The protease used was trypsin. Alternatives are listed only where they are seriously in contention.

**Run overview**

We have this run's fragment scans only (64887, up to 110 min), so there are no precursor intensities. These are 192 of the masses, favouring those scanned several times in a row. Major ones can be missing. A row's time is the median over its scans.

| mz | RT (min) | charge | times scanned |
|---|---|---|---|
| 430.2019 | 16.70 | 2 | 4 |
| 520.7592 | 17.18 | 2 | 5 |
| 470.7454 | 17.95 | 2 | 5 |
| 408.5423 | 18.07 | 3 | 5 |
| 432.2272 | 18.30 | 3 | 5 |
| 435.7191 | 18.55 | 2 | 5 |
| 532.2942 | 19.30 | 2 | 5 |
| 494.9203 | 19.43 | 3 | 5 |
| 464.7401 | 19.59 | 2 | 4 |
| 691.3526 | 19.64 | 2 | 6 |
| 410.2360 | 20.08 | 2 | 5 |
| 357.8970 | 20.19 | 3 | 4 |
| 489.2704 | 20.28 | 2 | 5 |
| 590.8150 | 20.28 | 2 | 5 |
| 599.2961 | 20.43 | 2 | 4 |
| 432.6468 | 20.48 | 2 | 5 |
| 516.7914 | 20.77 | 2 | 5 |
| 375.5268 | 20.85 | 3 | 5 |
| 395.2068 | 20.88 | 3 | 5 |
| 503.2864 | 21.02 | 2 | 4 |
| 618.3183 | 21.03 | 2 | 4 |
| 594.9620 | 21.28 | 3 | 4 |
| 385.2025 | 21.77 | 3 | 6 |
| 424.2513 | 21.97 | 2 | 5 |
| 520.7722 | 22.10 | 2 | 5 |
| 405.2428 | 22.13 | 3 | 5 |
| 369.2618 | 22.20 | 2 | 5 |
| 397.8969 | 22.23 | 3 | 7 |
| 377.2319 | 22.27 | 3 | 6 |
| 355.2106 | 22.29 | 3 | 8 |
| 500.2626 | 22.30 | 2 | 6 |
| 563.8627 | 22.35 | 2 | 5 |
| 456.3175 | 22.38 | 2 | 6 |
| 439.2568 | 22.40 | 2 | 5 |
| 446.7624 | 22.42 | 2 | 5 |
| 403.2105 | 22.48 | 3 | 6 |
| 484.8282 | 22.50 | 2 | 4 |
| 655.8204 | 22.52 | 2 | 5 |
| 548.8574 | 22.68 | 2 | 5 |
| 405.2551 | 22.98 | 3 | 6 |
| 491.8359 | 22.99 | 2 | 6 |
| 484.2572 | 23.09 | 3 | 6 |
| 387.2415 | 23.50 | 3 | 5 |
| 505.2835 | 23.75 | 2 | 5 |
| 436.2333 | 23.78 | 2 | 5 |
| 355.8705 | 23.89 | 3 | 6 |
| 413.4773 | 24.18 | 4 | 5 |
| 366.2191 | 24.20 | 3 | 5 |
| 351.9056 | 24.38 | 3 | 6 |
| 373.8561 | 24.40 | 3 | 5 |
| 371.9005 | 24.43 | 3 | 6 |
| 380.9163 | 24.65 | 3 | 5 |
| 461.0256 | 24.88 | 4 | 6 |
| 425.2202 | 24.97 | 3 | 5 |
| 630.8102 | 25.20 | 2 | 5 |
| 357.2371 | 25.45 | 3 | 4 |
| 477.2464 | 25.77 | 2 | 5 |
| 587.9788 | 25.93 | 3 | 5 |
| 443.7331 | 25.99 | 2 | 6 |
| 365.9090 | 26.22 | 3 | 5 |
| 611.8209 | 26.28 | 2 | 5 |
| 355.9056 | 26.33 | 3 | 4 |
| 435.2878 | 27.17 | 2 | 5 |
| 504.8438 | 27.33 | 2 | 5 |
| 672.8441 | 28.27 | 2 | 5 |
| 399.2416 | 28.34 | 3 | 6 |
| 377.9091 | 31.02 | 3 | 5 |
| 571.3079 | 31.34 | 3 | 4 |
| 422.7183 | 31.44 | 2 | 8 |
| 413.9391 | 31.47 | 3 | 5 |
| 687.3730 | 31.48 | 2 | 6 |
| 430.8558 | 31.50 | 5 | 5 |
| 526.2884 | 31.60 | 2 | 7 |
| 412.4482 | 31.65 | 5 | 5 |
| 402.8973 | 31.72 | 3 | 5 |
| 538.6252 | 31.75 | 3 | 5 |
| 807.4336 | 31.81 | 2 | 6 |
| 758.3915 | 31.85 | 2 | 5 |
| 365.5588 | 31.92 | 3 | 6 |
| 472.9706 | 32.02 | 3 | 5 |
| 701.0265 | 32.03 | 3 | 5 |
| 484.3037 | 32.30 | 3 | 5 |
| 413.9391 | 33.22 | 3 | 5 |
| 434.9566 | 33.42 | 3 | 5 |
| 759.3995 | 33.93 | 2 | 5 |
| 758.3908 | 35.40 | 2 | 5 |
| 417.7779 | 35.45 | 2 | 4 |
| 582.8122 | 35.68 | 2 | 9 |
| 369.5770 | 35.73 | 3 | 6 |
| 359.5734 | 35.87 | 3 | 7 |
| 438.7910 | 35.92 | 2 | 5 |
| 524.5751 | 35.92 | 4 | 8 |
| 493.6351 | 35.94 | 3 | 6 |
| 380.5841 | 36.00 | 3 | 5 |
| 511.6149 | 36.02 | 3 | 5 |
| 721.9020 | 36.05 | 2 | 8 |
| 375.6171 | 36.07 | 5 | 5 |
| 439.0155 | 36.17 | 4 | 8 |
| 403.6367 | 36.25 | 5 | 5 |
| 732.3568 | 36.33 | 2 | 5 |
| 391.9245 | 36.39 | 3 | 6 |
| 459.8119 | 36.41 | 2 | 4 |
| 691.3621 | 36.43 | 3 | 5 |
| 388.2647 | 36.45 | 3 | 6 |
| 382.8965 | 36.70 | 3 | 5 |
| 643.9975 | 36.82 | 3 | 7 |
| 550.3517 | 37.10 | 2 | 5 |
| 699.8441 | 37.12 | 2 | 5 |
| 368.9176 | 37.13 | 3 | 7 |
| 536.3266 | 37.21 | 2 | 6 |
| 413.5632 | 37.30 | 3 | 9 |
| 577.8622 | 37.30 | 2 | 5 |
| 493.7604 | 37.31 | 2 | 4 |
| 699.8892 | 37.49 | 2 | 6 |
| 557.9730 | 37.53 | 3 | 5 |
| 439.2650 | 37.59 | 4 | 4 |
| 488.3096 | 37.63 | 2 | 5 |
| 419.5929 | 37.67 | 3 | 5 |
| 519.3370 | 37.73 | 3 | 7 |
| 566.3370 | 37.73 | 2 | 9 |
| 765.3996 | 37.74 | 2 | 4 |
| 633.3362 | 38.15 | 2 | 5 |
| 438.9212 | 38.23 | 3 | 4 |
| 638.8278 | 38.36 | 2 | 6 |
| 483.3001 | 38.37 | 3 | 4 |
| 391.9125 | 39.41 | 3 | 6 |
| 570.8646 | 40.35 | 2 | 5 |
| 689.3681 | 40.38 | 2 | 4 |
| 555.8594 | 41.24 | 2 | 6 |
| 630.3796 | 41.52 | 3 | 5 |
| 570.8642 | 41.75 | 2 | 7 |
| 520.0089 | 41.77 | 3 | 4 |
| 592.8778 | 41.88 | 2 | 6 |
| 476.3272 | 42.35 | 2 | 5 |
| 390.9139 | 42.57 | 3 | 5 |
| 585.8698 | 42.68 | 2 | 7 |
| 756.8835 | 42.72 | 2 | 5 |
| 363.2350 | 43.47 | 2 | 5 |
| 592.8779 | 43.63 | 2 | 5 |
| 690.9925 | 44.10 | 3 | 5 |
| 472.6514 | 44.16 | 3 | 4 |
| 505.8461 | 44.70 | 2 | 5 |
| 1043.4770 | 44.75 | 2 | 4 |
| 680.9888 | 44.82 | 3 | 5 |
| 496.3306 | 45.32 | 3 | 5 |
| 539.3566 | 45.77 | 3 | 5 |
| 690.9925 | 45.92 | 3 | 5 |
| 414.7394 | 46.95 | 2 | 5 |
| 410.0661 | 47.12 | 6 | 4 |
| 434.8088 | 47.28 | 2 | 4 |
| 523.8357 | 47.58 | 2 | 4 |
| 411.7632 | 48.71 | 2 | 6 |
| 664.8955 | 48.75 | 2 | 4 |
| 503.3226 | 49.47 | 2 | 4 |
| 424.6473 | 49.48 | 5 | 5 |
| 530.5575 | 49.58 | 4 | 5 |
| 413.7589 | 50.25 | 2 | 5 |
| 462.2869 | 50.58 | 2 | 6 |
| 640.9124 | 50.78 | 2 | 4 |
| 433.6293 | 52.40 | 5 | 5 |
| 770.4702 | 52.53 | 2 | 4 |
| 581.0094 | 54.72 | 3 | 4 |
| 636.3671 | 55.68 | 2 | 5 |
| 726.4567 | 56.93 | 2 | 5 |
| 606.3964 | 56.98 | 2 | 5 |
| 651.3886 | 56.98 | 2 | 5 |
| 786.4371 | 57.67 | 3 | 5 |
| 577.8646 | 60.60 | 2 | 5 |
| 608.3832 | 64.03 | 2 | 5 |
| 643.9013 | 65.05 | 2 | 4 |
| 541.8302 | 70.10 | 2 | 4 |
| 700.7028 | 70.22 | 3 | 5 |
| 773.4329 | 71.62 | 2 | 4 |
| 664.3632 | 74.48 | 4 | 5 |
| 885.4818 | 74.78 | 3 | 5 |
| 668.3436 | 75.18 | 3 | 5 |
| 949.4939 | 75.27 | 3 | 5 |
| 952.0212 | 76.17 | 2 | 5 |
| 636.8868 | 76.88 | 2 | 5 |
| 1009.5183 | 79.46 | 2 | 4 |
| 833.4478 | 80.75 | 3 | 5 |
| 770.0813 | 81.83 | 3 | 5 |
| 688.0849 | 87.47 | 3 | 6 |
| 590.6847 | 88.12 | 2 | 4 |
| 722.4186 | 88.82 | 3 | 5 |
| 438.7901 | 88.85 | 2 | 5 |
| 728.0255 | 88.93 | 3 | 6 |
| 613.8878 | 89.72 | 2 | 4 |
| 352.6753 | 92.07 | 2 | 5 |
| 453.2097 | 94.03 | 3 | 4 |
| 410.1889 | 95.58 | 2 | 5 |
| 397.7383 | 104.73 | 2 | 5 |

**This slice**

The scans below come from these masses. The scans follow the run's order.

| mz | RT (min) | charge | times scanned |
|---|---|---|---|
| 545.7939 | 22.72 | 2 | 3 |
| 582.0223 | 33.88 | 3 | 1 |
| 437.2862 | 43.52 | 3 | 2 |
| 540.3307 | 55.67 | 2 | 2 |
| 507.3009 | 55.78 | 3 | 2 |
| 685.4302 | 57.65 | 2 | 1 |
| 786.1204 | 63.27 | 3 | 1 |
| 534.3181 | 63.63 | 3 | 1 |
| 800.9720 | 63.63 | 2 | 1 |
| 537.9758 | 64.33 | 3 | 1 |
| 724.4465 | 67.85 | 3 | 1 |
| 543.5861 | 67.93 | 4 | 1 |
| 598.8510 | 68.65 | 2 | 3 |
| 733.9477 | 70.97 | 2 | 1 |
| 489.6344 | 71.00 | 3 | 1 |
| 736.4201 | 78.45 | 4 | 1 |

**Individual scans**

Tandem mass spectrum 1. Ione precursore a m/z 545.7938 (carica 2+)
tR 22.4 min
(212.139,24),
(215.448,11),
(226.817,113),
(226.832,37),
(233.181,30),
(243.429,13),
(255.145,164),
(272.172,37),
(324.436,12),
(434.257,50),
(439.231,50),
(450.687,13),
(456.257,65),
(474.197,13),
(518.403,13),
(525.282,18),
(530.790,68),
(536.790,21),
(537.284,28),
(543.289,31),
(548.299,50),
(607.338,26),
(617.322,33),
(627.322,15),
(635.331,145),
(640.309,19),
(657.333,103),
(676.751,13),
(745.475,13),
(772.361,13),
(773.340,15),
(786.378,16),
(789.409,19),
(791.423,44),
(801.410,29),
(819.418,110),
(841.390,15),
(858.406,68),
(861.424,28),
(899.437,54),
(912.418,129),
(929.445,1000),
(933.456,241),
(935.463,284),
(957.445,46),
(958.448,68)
Interpreted peaks:
mz,ion
272.172,y2 +PR
456.257,y4 +PS
543.289,y5 +S
657.333,y6 +N
434.257,b1 +[TMTpro]-E
548.299,b2 +N
635.331,b3 +S
819.418,b5 +PS
255.145,y2-NH3
439.231,y4-NH3
525.282,y5-H2O
640.309,y6-NH3
617.322,b3-H2O
801.410,b5-H2O
899.437,b6-NH3
607.338,a3
791.423,a5
536.790,precursor-H2O++
537.284,precursor-NH3++
Sequences that fit:
* [TMTpro]-ENSPSPR: 98%

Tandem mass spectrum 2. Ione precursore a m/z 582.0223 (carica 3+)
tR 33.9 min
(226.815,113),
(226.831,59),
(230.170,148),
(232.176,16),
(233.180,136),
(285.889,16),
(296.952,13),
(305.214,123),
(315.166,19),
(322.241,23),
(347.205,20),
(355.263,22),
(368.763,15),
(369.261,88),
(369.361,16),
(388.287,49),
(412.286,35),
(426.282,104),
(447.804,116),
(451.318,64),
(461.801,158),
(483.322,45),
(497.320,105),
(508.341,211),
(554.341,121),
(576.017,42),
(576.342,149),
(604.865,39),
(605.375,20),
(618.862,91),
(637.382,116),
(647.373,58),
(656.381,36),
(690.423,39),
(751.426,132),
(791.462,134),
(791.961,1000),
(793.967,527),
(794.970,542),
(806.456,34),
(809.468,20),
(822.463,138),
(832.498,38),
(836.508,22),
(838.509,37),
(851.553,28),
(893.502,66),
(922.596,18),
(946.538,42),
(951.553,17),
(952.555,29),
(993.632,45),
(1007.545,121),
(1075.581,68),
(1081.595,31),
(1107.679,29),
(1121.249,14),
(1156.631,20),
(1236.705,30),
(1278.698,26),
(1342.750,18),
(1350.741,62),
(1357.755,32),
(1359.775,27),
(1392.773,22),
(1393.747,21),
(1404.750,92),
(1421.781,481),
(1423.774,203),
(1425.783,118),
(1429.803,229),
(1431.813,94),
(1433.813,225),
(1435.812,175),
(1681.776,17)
Interpreted peaks:
mz,ion
451.318,y1 +K[TMTpro]
508.341,y2 +G
637.382,y3 +E
751.426,y4 +N
822.463,y5 +A
893.502,y6 +A
1007.545,y7 +N
369.261,b1++ +[TMTpro]-K[TMTpro]
851.553,b2 +N
426.282,b2++
922.596,b3 +A
461.801,b3++
993.632,b4 +A
497.320,b4++
1107.679,b5 +N
554.341,b5++
618.862,b6++ +E
647.373,b7++ +G
576.017,precursor-H2O+++
576.342,precursor-NH3+++
305.214,cleaved tag
Sequences that fit:
* [TMTpro]-K[TMTpro]NAANEGK[TMTpro]: 99%

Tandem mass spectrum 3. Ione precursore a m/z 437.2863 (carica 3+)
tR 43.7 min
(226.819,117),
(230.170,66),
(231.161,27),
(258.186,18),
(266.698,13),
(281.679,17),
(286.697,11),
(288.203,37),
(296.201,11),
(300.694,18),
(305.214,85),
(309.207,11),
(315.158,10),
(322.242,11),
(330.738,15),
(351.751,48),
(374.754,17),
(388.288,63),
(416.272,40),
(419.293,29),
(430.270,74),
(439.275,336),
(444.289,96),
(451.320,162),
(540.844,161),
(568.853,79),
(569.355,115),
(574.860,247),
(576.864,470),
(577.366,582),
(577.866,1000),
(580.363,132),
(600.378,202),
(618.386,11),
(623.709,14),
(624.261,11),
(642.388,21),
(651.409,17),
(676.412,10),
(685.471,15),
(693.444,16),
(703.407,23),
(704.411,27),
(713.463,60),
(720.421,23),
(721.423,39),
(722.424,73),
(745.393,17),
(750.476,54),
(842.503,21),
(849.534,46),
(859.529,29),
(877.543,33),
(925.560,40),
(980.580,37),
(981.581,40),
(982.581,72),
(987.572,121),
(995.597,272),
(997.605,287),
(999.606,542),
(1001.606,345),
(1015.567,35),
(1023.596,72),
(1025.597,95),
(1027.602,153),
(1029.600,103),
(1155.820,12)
Interpreted peaks: none
Sequences that fit: unassigned

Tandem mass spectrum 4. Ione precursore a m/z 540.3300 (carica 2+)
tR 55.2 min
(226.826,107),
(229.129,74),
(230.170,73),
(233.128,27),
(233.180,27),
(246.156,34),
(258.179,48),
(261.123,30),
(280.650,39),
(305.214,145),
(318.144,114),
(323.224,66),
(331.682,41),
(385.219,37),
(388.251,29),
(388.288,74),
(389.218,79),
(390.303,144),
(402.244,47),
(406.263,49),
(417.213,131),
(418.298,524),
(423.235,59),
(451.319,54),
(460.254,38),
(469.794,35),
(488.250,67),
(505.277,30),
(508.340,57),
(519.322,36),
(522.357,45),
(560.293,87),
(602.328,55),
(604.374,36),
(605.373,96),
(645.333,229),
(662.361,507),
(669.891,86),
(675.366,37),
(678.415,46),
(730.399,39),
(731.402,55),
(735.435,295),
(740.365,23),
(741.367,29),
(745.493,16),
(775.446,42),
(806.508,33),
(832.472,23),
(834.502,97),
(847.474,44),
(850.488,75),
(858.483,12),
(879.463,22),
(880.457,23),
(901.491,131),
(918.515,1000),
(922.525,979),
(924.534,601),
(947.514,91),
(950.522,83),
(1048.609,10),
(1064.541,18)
Interpreted peaks: none
Sequences that fit: not identified

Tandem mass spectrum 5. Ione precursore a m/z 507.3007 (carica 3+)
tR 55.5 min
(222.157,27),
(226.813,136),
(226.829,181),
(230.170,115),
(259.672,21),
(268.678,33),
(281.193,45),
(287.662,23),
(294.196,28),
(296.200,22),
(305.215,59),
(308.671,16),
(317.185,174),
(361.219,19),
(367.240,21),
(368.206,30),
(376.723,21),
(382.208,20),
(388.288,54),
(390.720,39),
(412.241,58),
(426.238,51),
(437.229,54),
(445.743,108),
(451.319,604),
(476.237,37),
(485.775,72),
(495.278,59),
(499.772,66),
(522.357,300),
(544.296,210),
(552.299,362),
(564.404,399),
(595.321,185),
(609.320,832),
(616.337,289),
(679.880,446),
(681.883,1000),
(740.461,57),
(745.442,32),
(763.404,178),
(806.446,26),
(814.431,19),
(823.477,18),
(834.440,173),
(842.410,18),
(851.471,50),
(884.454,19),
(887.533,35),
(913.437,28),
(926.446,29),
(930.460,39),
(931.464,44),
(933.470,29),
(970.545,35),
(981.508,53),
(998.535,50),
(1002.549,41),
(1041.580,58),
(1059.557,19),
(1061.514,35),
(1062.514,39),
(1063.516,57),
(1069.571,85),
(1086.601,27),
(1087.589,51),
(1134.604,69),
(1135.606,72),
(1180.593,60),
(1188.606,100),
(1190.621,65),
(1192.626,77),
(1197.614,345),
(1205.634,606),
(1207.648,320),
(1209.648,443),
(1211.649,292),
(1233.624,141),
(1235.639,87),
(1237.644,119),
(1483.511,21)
Interpreted peaks:
mz,ion
451.319,y1 +K[TMTpro]
522.357,y2 +A
740.461,y4 +AF
887.533,y5 +F
1002.549,y6 +D
259.672,b2++ +[TMTpro]-GR
317.185,b3++ +D
390.720,b4++ +F
851.471,b5 +A
426.238,b5++
998.535,b6 +F
499.772,b6++
1069.571,b7 +A
616.337,b3-NH3
308.671,b3-NH3++
763.404,b4-NH3
382.208,b4-NH3++
834.440,b5-NH3
981.508,b6-NH3
823.477,a5
970.545,a6
1041.580,a7
305.215,cleaved tag
Sequences that fit:
* [TMTpro]-GRDFAFAK[TMTpro]: 99%

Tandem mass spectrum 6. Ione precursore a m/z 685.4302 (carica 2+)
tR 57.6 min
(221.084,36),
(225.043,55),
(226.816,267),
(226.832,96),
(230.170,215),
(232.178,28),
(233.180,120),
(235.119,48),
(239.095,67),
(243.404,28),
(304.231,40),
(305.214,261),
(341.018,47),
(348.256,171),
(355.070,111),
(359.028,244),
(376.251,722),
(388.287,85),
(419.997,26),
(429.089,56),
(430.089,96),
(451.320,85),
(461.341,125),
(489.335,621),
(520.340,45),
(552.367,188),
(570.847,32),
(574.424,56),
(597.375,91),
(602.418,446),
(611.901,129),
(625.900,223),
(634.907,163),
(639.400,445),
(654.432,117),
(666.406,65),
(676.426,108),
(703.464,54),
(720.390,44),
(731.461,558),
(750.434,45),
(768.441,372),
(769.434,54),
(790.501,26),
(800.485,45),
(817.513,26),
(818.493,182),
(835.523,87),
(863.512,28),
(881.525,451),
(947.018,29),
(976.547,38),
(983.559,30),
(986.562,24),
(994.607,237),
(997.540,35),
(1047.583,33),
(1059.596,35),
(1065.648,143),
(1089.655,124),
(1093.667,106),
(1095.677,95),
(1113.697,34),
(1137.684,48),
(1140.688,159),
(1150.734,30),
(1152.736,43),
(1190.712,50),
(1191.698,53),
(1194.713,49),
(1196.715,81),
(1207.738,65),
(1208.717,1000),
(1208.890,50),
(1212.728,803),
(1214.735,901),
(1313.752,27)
Interpreted peaks:
mz,ion
552.367,y2 +K[TMTpro]T
639.400,y3 +S
768.441,y4 +E
881.525,y5 +L
994.607,y6 +I
376.251,b1 +[TMTpro]-A
489.335,b2 +I
602.418,b3 +L
731.461,b4 +E
818.493,b5 +S
625.900,b6++ +K[TMTpro]
750.434,y4-H2O
863.512,y5-H2O
800.485,b5-H2O
348.256,a1
461.341,a2
574.424,a3
703.464,a4
790.501,a5
676.426,precursor-H2O++
520.340,int SK[TMTpro]
305.214,cleaved tag
Sequences that fit:
* [TMTpro]-AILESK[TMTpro]T: 99%

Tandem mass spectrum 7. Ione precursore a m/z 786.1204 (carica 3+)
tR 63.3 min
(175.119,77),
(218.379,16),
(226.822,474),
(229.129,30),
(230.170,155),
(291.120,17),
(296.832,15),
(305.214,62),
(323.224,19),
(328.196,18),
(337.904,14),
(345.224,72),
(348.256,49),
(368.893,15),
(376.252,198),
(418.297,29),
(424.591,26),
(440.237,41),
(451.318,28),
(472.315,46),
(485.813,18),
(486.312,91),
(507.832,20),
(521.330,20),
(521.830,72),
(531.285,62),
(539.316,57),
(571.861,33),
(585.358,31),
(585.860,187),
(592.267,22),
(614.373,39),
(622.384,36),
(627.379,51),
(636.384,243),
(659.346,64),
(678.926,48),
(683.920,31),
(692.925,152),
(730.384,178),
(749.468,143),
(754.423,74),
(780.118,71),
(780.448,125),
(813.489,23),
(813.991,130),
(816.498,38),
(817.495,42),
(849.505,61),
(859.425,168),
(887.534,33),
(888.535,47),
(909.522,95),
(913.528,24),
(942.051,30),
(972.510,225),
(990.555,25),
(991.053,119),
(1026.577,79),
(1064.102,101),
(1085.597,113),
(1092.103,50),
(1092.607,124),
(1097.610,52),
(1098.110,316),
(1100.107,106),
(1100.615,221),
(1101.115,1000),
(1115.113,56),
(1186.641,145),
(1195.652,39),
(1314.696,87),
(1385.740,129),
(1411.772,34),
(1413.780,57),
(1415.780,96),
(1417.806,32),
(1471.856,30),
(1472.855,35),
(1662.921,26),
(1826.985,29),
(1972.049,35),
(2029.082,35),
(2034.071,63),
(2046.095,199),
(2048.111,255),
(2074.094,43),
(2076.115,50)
Interpreted peaks:
mz,ion
175.119,y1 +R
345.224,y3 +VA
531.285,y5 +GE
659.346,y6 +Q
730.384,y7 +A
859.425,y8 +E
972.510,y9 +L
1085.597,y10 +I
1186.641,y11 +T
1314.696,y12 +Q
1385.740,y13 +A
909.522,y14++ +K[TMTpro]
991.053,y15++ +Y
376.252,b1 +[TMTpro]-A
539.316,b2 +Y
486.312,b3++ +K[TMTpro]
521.830,b4++ +A
585.860,b5++ +Q
636.384,b6++ +T
692.925,b7++ +I
749.468,b8++ +L
813.991,b9++ +E
849.505,b10++ +A
913.528,b11++ +Q
942.051,b12++ +G
229.129,y2-NH3
328.196,y3-NH3
627.379,b6-H2O++
683.920,b7-H2O++
348.256,a1
780.118,precursor-H2O+++
780.448,precursor-NH3+++
305.214,cleaved tag
Sequences that fit:
* [TMTpro]-AYK[TMTpro]AQTILEAQGEVAR: 99%

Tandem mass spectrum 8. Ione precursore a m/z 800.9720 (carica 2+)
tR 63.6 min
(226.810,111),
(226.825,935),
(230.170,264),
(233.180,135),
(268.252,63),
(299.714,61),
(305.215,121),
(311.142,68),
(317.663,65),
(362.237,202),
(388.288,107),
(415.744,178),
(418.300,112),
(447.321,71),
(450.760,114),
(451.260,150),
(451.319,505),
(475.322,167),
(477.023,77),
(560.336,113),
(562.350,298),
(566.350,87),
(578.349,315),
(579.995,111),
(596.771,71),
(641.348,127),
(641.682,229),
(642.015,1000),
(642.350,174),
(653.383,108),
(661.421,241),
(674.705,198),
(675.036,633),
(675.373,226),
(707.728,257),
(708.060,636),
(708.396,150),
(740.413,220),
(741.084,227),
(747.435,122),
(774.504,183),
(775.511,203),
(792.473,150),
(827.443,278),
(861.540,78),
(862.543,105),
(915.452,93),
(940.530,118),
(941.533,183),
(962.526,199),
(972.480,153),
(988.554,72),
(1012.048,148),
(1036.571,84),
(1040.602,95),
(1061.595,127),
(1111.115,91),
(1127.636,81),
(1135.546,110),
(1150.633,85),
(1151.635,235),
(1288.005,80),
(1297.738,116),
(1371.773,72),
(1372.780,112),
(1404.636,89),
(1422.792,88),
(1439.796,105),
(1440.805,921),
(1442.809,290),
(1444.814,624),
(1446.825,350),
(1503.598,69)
Interpreted peaks:
mz,ion
451.319,y1 +K[TMTpro]
566.350,y2 +D
653.383,y3 +S
740.413,y4 +S
827.443,y5 +S
940.530,y6 +L
362.237,b1 +[TMTpro]-G
475.322,b2 +L
562.350,b3 +S
661.421,b4 +V
774.504,b5 +L
861.540,b6 +S
1150.633,b9 +SSD
447.321,a2
305.215,cleaved tag
Sequences that fit:
* [TMTpro]-GLSVLSSSDK[TMTpro]: 99%

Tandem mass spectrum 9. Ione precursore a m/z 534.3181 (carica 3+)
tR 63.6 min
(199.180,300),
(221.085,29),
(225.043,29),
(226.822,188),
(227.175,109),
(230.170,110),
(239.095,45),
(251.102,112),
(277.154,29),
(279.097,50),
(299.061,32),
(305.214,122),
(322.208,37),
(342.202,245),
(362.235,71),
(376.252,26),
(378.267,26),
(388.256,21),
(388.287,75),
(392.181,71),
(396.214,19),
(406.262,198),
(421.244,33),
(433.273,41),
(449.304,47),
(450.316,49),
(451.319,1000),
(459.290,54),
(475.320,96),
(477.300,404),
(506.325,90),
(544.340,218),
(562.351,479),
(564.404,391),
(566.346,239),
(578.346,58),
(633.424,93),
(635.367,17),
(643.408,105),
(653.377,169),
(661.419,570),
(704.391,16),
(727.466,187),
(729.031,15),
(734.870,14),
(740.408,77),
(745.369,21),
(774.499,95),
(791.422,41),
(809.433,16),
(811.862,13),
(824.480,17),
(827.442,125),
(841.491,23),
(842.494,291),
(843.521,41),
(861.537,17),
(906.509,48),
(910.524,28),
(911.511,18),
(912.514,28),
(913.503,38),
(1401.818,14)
The same neutral mass as scan 8, in a different charge state and at about the same time. Recurring here: scan 8's b4, b5, b6, y1, y2, y3, y4 and y5.
Interpreted peaks:
mz,ion
451.319,y1 +K[TMTpro]
566.346,y2 +D
653.377,y3 +S
740.408,y4 +S
827.442,y5 +S
362.235,b1 +[TMTpro]-G
475.320,b2 +L
562.351,b3 +S
661.419,b4 +V
774.499,b5 +L
861.537,b6 +S
635.367,y3-H2O
809.433,y5-H2O
544.340,b3-H2O
643.408,b4-H2O
843.521,b6-H2O
633.424,a4
305.214,cleaved tag
Sequences that fit:
* [TMTpro]-GLSVLSSSDK[TMTpro]: 99%

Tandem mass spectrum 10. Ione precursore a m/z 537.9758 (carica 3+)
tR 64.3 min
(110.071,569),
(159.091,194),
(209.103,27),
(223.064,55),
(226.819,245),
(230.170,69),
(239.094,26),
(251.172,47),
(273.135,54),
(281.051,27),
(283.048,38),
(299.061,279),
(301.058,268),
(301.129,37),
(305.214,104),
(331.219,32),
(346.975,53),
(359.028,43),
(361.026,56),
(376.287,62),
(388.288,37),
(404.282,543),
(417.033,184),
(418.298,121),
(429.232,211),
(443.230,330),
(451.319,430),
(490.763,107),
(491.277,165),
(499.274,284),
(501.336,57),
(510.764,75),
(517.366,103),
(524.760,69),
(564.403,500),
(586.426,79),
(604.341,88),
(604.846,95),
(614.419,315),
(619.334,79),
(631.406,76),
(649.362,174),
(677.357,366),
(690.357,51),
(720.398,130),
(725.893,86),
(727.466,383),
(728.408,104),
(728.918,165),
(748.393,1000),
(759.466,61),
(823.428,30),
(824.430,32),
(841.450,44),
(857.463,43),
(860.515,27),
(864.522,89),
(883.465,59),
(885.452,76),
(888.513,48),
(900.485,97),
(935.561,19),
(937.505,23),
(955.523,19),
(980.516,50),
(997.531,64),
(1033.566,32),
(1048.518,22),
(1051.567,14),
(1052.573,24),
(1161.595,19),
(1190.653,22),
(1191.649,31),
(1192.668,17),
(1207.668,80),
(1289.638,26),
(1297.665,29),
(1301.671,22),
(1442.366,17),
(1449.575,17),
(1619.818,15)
Interpreted peaks:
mz,ion
451.319,y1 +K[TMTpro]
564.403,y2 +L
727.466,y3 +Y
864.522,y4 +H
935.561,y5 +A
491.277,b2 +[TMTpro]-EG
677.357,b3 +W
748.393,b4 +A
885.452,b5 +H
443.230,b5++
1048.518,b6 +Y
524.760,b6++
1161.595,b7 +L
649.362,a3
720.398,a4
857.463,a5
209.103,int AH
273.135,int HY-CO
301.129,int HY
110.071,imm. H
159.091,imm. W
305.214,cleaved tag
Sequences that fit:
* [TMTpro]-EGWAHYLK[TMTpro]: 99%

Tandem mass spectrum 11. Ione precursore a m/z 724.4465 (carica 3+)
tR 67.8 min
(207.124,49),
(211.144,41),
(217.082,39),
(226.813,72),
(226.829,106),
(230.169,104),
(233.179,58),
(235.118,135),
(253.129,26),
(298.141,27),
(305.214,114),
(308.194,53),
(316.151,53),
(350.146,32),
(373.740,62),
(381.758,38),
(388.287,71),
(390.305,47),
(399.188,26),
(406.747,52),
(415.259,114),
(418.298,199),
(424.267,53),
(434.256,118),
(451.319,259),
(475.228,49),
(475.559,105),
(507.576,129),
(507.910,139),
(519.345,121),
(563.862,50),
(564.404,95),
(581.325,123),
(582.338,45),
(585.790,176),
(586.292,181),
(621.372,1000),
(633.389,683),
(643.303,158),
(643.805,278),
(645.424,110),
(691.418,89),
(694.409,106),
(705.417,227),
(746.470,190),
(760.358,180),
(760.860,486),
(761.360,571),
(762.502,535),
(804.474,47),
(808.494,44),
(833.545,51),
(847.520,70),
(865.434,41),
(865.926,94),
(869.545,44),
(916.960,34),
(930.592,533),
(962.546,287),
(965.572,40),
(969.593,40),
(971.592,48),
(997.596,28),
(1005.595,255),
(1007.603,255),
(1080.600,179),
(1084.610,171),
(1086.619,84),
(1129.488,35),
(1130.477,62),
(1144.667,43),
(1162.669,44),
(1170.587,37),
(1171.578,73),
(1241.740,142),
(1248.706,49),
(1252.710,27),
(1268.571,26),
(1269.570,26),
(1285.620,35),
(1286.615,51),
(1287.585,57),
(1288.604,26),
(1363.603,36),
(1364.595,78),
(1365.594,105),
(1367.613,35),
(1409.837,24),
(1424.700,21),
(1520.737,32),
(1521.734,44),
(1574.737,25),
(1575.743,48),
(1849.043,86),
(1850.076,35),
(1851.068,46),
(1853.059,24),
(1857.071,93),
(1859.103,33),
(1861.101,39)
Interpreted peaks:
mz,ion
451.319,y1 +K[TMTpro]
564.404,y2 +L
762.502,y4 +PT
381.758,y4++
833.545,y5 +A
930.592,y6 +P
869.545,y10++
434.256,b1 +[TMTpro]-E
581.325,b2 +F
694.409,b3 +I
563.862,b4++ +K[TMTpro]
1241.740,b5 +D
621.372,b5++
1409.837,b7 +PA
705.417,b7++
804.474,b9++ +PT
808.494,int FIK[TMTpro]D
305.214,cleaved tag
Sequences that fit:
* [TMTpro]-EFIK[TMTpro]DPAPTLK[TMTpro]: 99%

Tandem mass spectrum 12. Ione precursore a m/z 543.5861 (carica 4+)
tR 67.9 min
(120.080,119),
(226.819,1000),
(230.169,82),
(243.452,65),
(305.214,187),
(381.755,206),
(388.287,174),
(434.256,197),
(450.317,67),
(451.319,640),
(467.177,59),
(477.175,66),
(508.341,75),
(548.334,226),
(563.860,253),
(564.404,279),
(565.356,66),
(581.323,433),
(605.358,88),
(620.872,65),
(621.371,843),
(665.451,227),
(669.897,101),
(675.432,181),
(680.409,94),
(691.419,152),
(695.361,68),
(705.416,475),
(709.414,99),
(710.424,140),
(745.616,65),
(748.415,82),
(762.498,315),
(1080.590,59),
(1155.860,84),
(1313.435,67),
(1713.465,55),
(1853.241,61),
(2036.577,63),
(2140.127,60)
The same neutral mass as scan 11, in a different charge state and at about the same time. Recurring here: scan 11's b2, b4++, b5++, b7++, y1, y2, y4 and y4++.
Interpreted peaks:
mz,ion
451.319,y1 +K[TMTpro]
564.404,y2 +L
665.451,y3 +T
762.498,y4 +P
381.755,y4++
434.256,b1 +[TMTpro]-E
581.323,b2 +F
563.860,b4++ +IK[TMTpro]
621.371,b5++ +D
669.897,b6++ +P
705.416,b7++ +A
548.334,int K[TMTpro]D
120.080,imm. F
305.214,cleaved tag
Sequences that fit:
* [TMTpro]-EFIK[TMTpro]DPAPTLK[TMTpro]: 99%

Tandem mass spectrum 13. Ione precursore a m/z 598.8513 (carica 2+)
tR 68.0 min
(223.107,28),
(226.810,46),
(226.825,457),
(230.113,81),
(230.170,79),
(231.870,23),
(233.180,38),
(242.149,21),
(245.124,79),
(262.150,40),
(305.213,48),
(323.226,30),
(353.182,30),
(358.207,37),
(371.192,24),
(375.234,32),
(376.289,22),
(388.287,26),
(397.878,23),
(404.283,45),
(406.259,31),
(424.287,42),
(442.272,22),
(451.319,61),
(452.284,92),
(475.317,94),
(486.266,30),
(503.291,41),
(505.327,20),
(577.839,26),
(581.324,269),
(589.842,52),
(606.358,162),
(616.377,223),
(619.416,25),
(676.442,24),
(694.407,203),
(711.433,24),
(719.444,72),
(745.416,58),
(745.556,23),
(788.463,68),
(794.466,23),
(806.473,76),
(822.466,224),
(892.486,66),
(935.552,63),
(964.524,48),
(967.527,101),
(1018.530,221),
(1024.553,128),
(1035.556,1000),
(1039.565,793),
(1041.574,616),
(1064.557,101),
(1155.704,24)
Interpreted peaks:
mz,ion
262.150,y2 +SR
375.234,y3 +L
503.291,y4 +Q
616.377,y5 +L
745.416,y6 +E
452.284,b1 +[TMTpro]-F
581.324,b2 +E
694.407,b3 +L
822.466,b4 +Q
935.552,b5 +L
245.124,y2-NH3
358.207,y3-NH3
486.266,y4-NH3
424.287,a1
794.466,a4
589.842,precursor-H2O++
353.182,int ELQ-H2O
371.192,int ELQ
305.213,cleaved tag
Sequences that fit:
* [TMTpro]-FELQLSR: 99%

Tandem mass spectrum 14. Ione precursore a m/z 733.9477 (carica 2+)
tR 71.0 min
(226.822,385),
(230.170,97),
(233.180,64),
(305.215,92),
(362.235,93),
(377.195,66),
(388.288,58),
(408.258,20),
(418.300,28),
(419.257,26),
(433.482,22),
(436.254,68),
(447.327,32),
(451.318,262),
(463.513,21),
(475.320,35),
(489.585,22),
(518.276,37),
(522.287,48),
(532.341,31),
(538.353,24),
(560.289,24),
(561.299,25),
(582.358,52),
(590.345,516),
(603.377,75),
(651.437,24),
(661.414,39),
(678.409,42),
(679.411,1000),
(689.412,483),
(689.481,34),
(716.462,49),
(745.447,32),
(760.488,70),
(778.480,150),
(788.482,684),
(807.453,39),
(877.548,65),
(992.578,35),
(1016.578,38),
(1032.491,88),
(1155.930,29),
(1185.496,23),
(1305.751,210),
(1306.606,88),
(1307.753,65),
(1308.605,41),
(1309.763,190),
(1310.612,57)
Interpreted peaks:
mz,ion
451.318,y1 +K[TMTpro]
582.358,y2 +M
679.411,y3 +P
778.480,y4 +V
877.548,y5 +V
992.578,y6 +D
362.235,b1 +[TMTpro]-G
475.320,b2 +L
590.345,b3 +D
689.412,b4 +V
788.482,b5 +V
1016.578,b7 +PM
447.327,a2
661.414,a4
760.488,a5
305.215,cleaved tag
Sequences that fit:
* [TMTpro]-GLDVVPMK[TMTpro]: 99%

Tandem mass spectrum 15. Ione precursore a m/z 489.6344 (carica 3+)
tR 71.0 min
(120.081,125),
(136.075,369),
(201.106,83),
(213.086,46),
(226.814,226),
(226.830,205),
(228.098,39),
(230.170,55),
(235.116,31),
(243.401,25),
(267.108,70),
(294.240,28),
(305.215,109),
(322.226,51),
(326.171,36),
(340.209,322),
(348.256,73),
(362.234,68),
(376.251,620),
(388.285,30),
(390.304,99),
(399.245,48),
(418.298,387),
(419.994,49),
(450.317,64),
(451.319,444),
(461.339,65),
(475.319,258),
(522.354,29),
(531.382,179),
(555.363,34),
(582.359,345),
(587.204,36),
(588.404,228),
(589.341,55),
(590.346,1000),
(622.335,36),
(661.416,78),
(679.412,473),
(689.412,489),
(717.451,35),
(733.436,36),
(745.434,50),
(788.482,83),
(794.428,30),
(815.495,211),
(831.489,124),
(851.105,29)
Same neutral mass as scan 14, at another charge and at about the same time. The peaks in common include that scan's b1, b2, b3, b4, b5, y1, y2 and y3.
Interpreted peaks:
mz,ion
451.319,y1 +K[TMTpro]
582.359,y2 +M
679.412,y3 +P
340.209,y3++
362.234,b1 +[TMTpro]-G
475.319,b2 +L
590.346,b3 +D
689.412,b4 +V
788.482,b5 +V
661.416,a4
305.215,cleaved tag
Sequences that fit:
* [TMTpro]-GLDVVPMK[TMTpro]: 99%

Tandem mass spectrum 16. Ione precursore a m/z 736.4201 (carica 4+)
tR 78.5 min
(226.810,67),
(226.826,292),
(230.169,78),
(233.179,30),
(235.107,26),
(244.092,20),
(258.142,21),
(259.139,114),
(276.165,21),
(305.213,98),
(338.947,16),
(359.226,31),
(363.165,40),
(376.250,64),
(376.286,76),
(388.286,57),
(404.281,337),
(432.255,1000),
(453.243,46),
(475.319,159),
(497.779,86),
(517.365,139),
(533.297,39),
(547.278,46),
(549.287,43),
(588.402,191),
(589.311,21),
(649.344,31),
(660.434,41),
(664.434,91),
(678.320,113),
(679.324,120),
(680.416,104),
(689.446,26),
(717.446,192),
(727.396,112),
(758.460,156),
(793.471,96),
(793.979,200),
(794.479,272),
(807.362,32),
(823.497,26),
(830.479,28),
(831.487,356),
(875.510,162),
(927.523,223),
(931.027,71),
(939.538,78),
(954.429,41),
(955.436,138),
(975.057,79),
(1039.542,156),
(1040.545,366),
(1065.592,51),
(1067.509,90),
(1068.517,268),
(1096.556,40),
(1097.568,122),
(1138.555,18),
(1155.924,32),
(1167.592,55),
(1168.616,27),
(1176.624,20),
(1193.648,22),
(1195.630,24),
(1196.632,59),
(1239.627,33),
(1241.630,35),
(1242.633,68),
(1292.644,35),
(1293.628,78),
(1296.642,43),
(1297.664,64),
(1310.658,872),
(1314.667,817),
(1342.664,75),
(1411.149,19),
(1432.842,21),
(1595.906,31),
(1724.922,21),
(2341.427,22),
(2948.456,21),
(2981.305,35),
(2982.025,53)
Interpreted peaks:
mz,ion
830.479,y7
927.523,y8 +P
680.416,y9++ +K[TMTpro]
758.460,y11++ +GV
793.979,y12++ +A
875.510,y13++ +Y
939.538,y14++ +Q
975.057,y15++ +A
376.250,b1 +[TMTpro]-A
475.319,b2 +V
588.402,b3 +I
717.446,b4 +E
831.487,b5 +N
1065.592,b7 +YA
1193.648,b8 +Q
931.027,y14-NH3++
1176.624,b8-NH3
689.446,a4
363.165,int YAQ
660.434,int AGVK[TMTpro]
305.213,cleaved tag
794.479,y12++ isotope
Sequences that fit:
* [TMTpro]-AVIENYAQYAGVK[TMTpro]PEQVLVSR: 99%

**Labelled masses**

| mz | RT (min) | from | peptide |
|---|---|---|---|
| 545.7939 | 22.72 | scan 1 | [TMTpro]-ENSPSPR |
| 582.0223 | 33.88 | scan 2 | [TMTpro]-K[TMTpro]NAANEGK[TMTpro] |
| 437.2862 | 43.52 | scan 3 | unlabelled |
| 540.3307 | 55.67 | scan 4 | unlabelled |
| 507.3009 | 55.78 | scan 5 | [TMTpro]-GRDFAFAK[TMTpro] |
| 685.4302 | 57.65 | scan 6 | [TMTpro]-AILESK[TMTpro]T |
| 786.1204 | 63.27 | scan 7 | [TMTpro]-AYK[TMTpro]AQTILEAQGEVAR |
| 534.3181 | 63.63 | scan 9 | [TMTpro]-GLSVLSSSDK[TMTpro] |
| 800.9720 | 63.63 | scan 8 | [TMTpro]-GLSVLSSSDK[TMTpro] |
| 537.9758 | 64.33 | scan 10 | [TMTpro]-EGWAHYLK[TMTpro] |
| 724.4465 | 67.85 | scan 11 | [TMTpro]-EFIK[TMTpro]DPAPTLK[TMTpro] |
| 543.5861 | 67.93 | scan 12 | [TMTpro]-EFIK[TMTpro]DPAPTLK[TMTpro] |
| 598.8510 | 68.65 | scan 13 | [TMTpro]-FELQLSR |
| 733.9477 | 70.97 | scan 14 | [TMTpro]-GLDVVPMK[TMTpro] |
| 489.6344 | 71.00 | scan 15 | [TMTpro]-GLDVVPMK[TMTpro] |
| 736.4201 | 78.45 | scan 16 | [TMTpro]-AVIENYAQYAGVK[TMTpro]PEQVLVSR |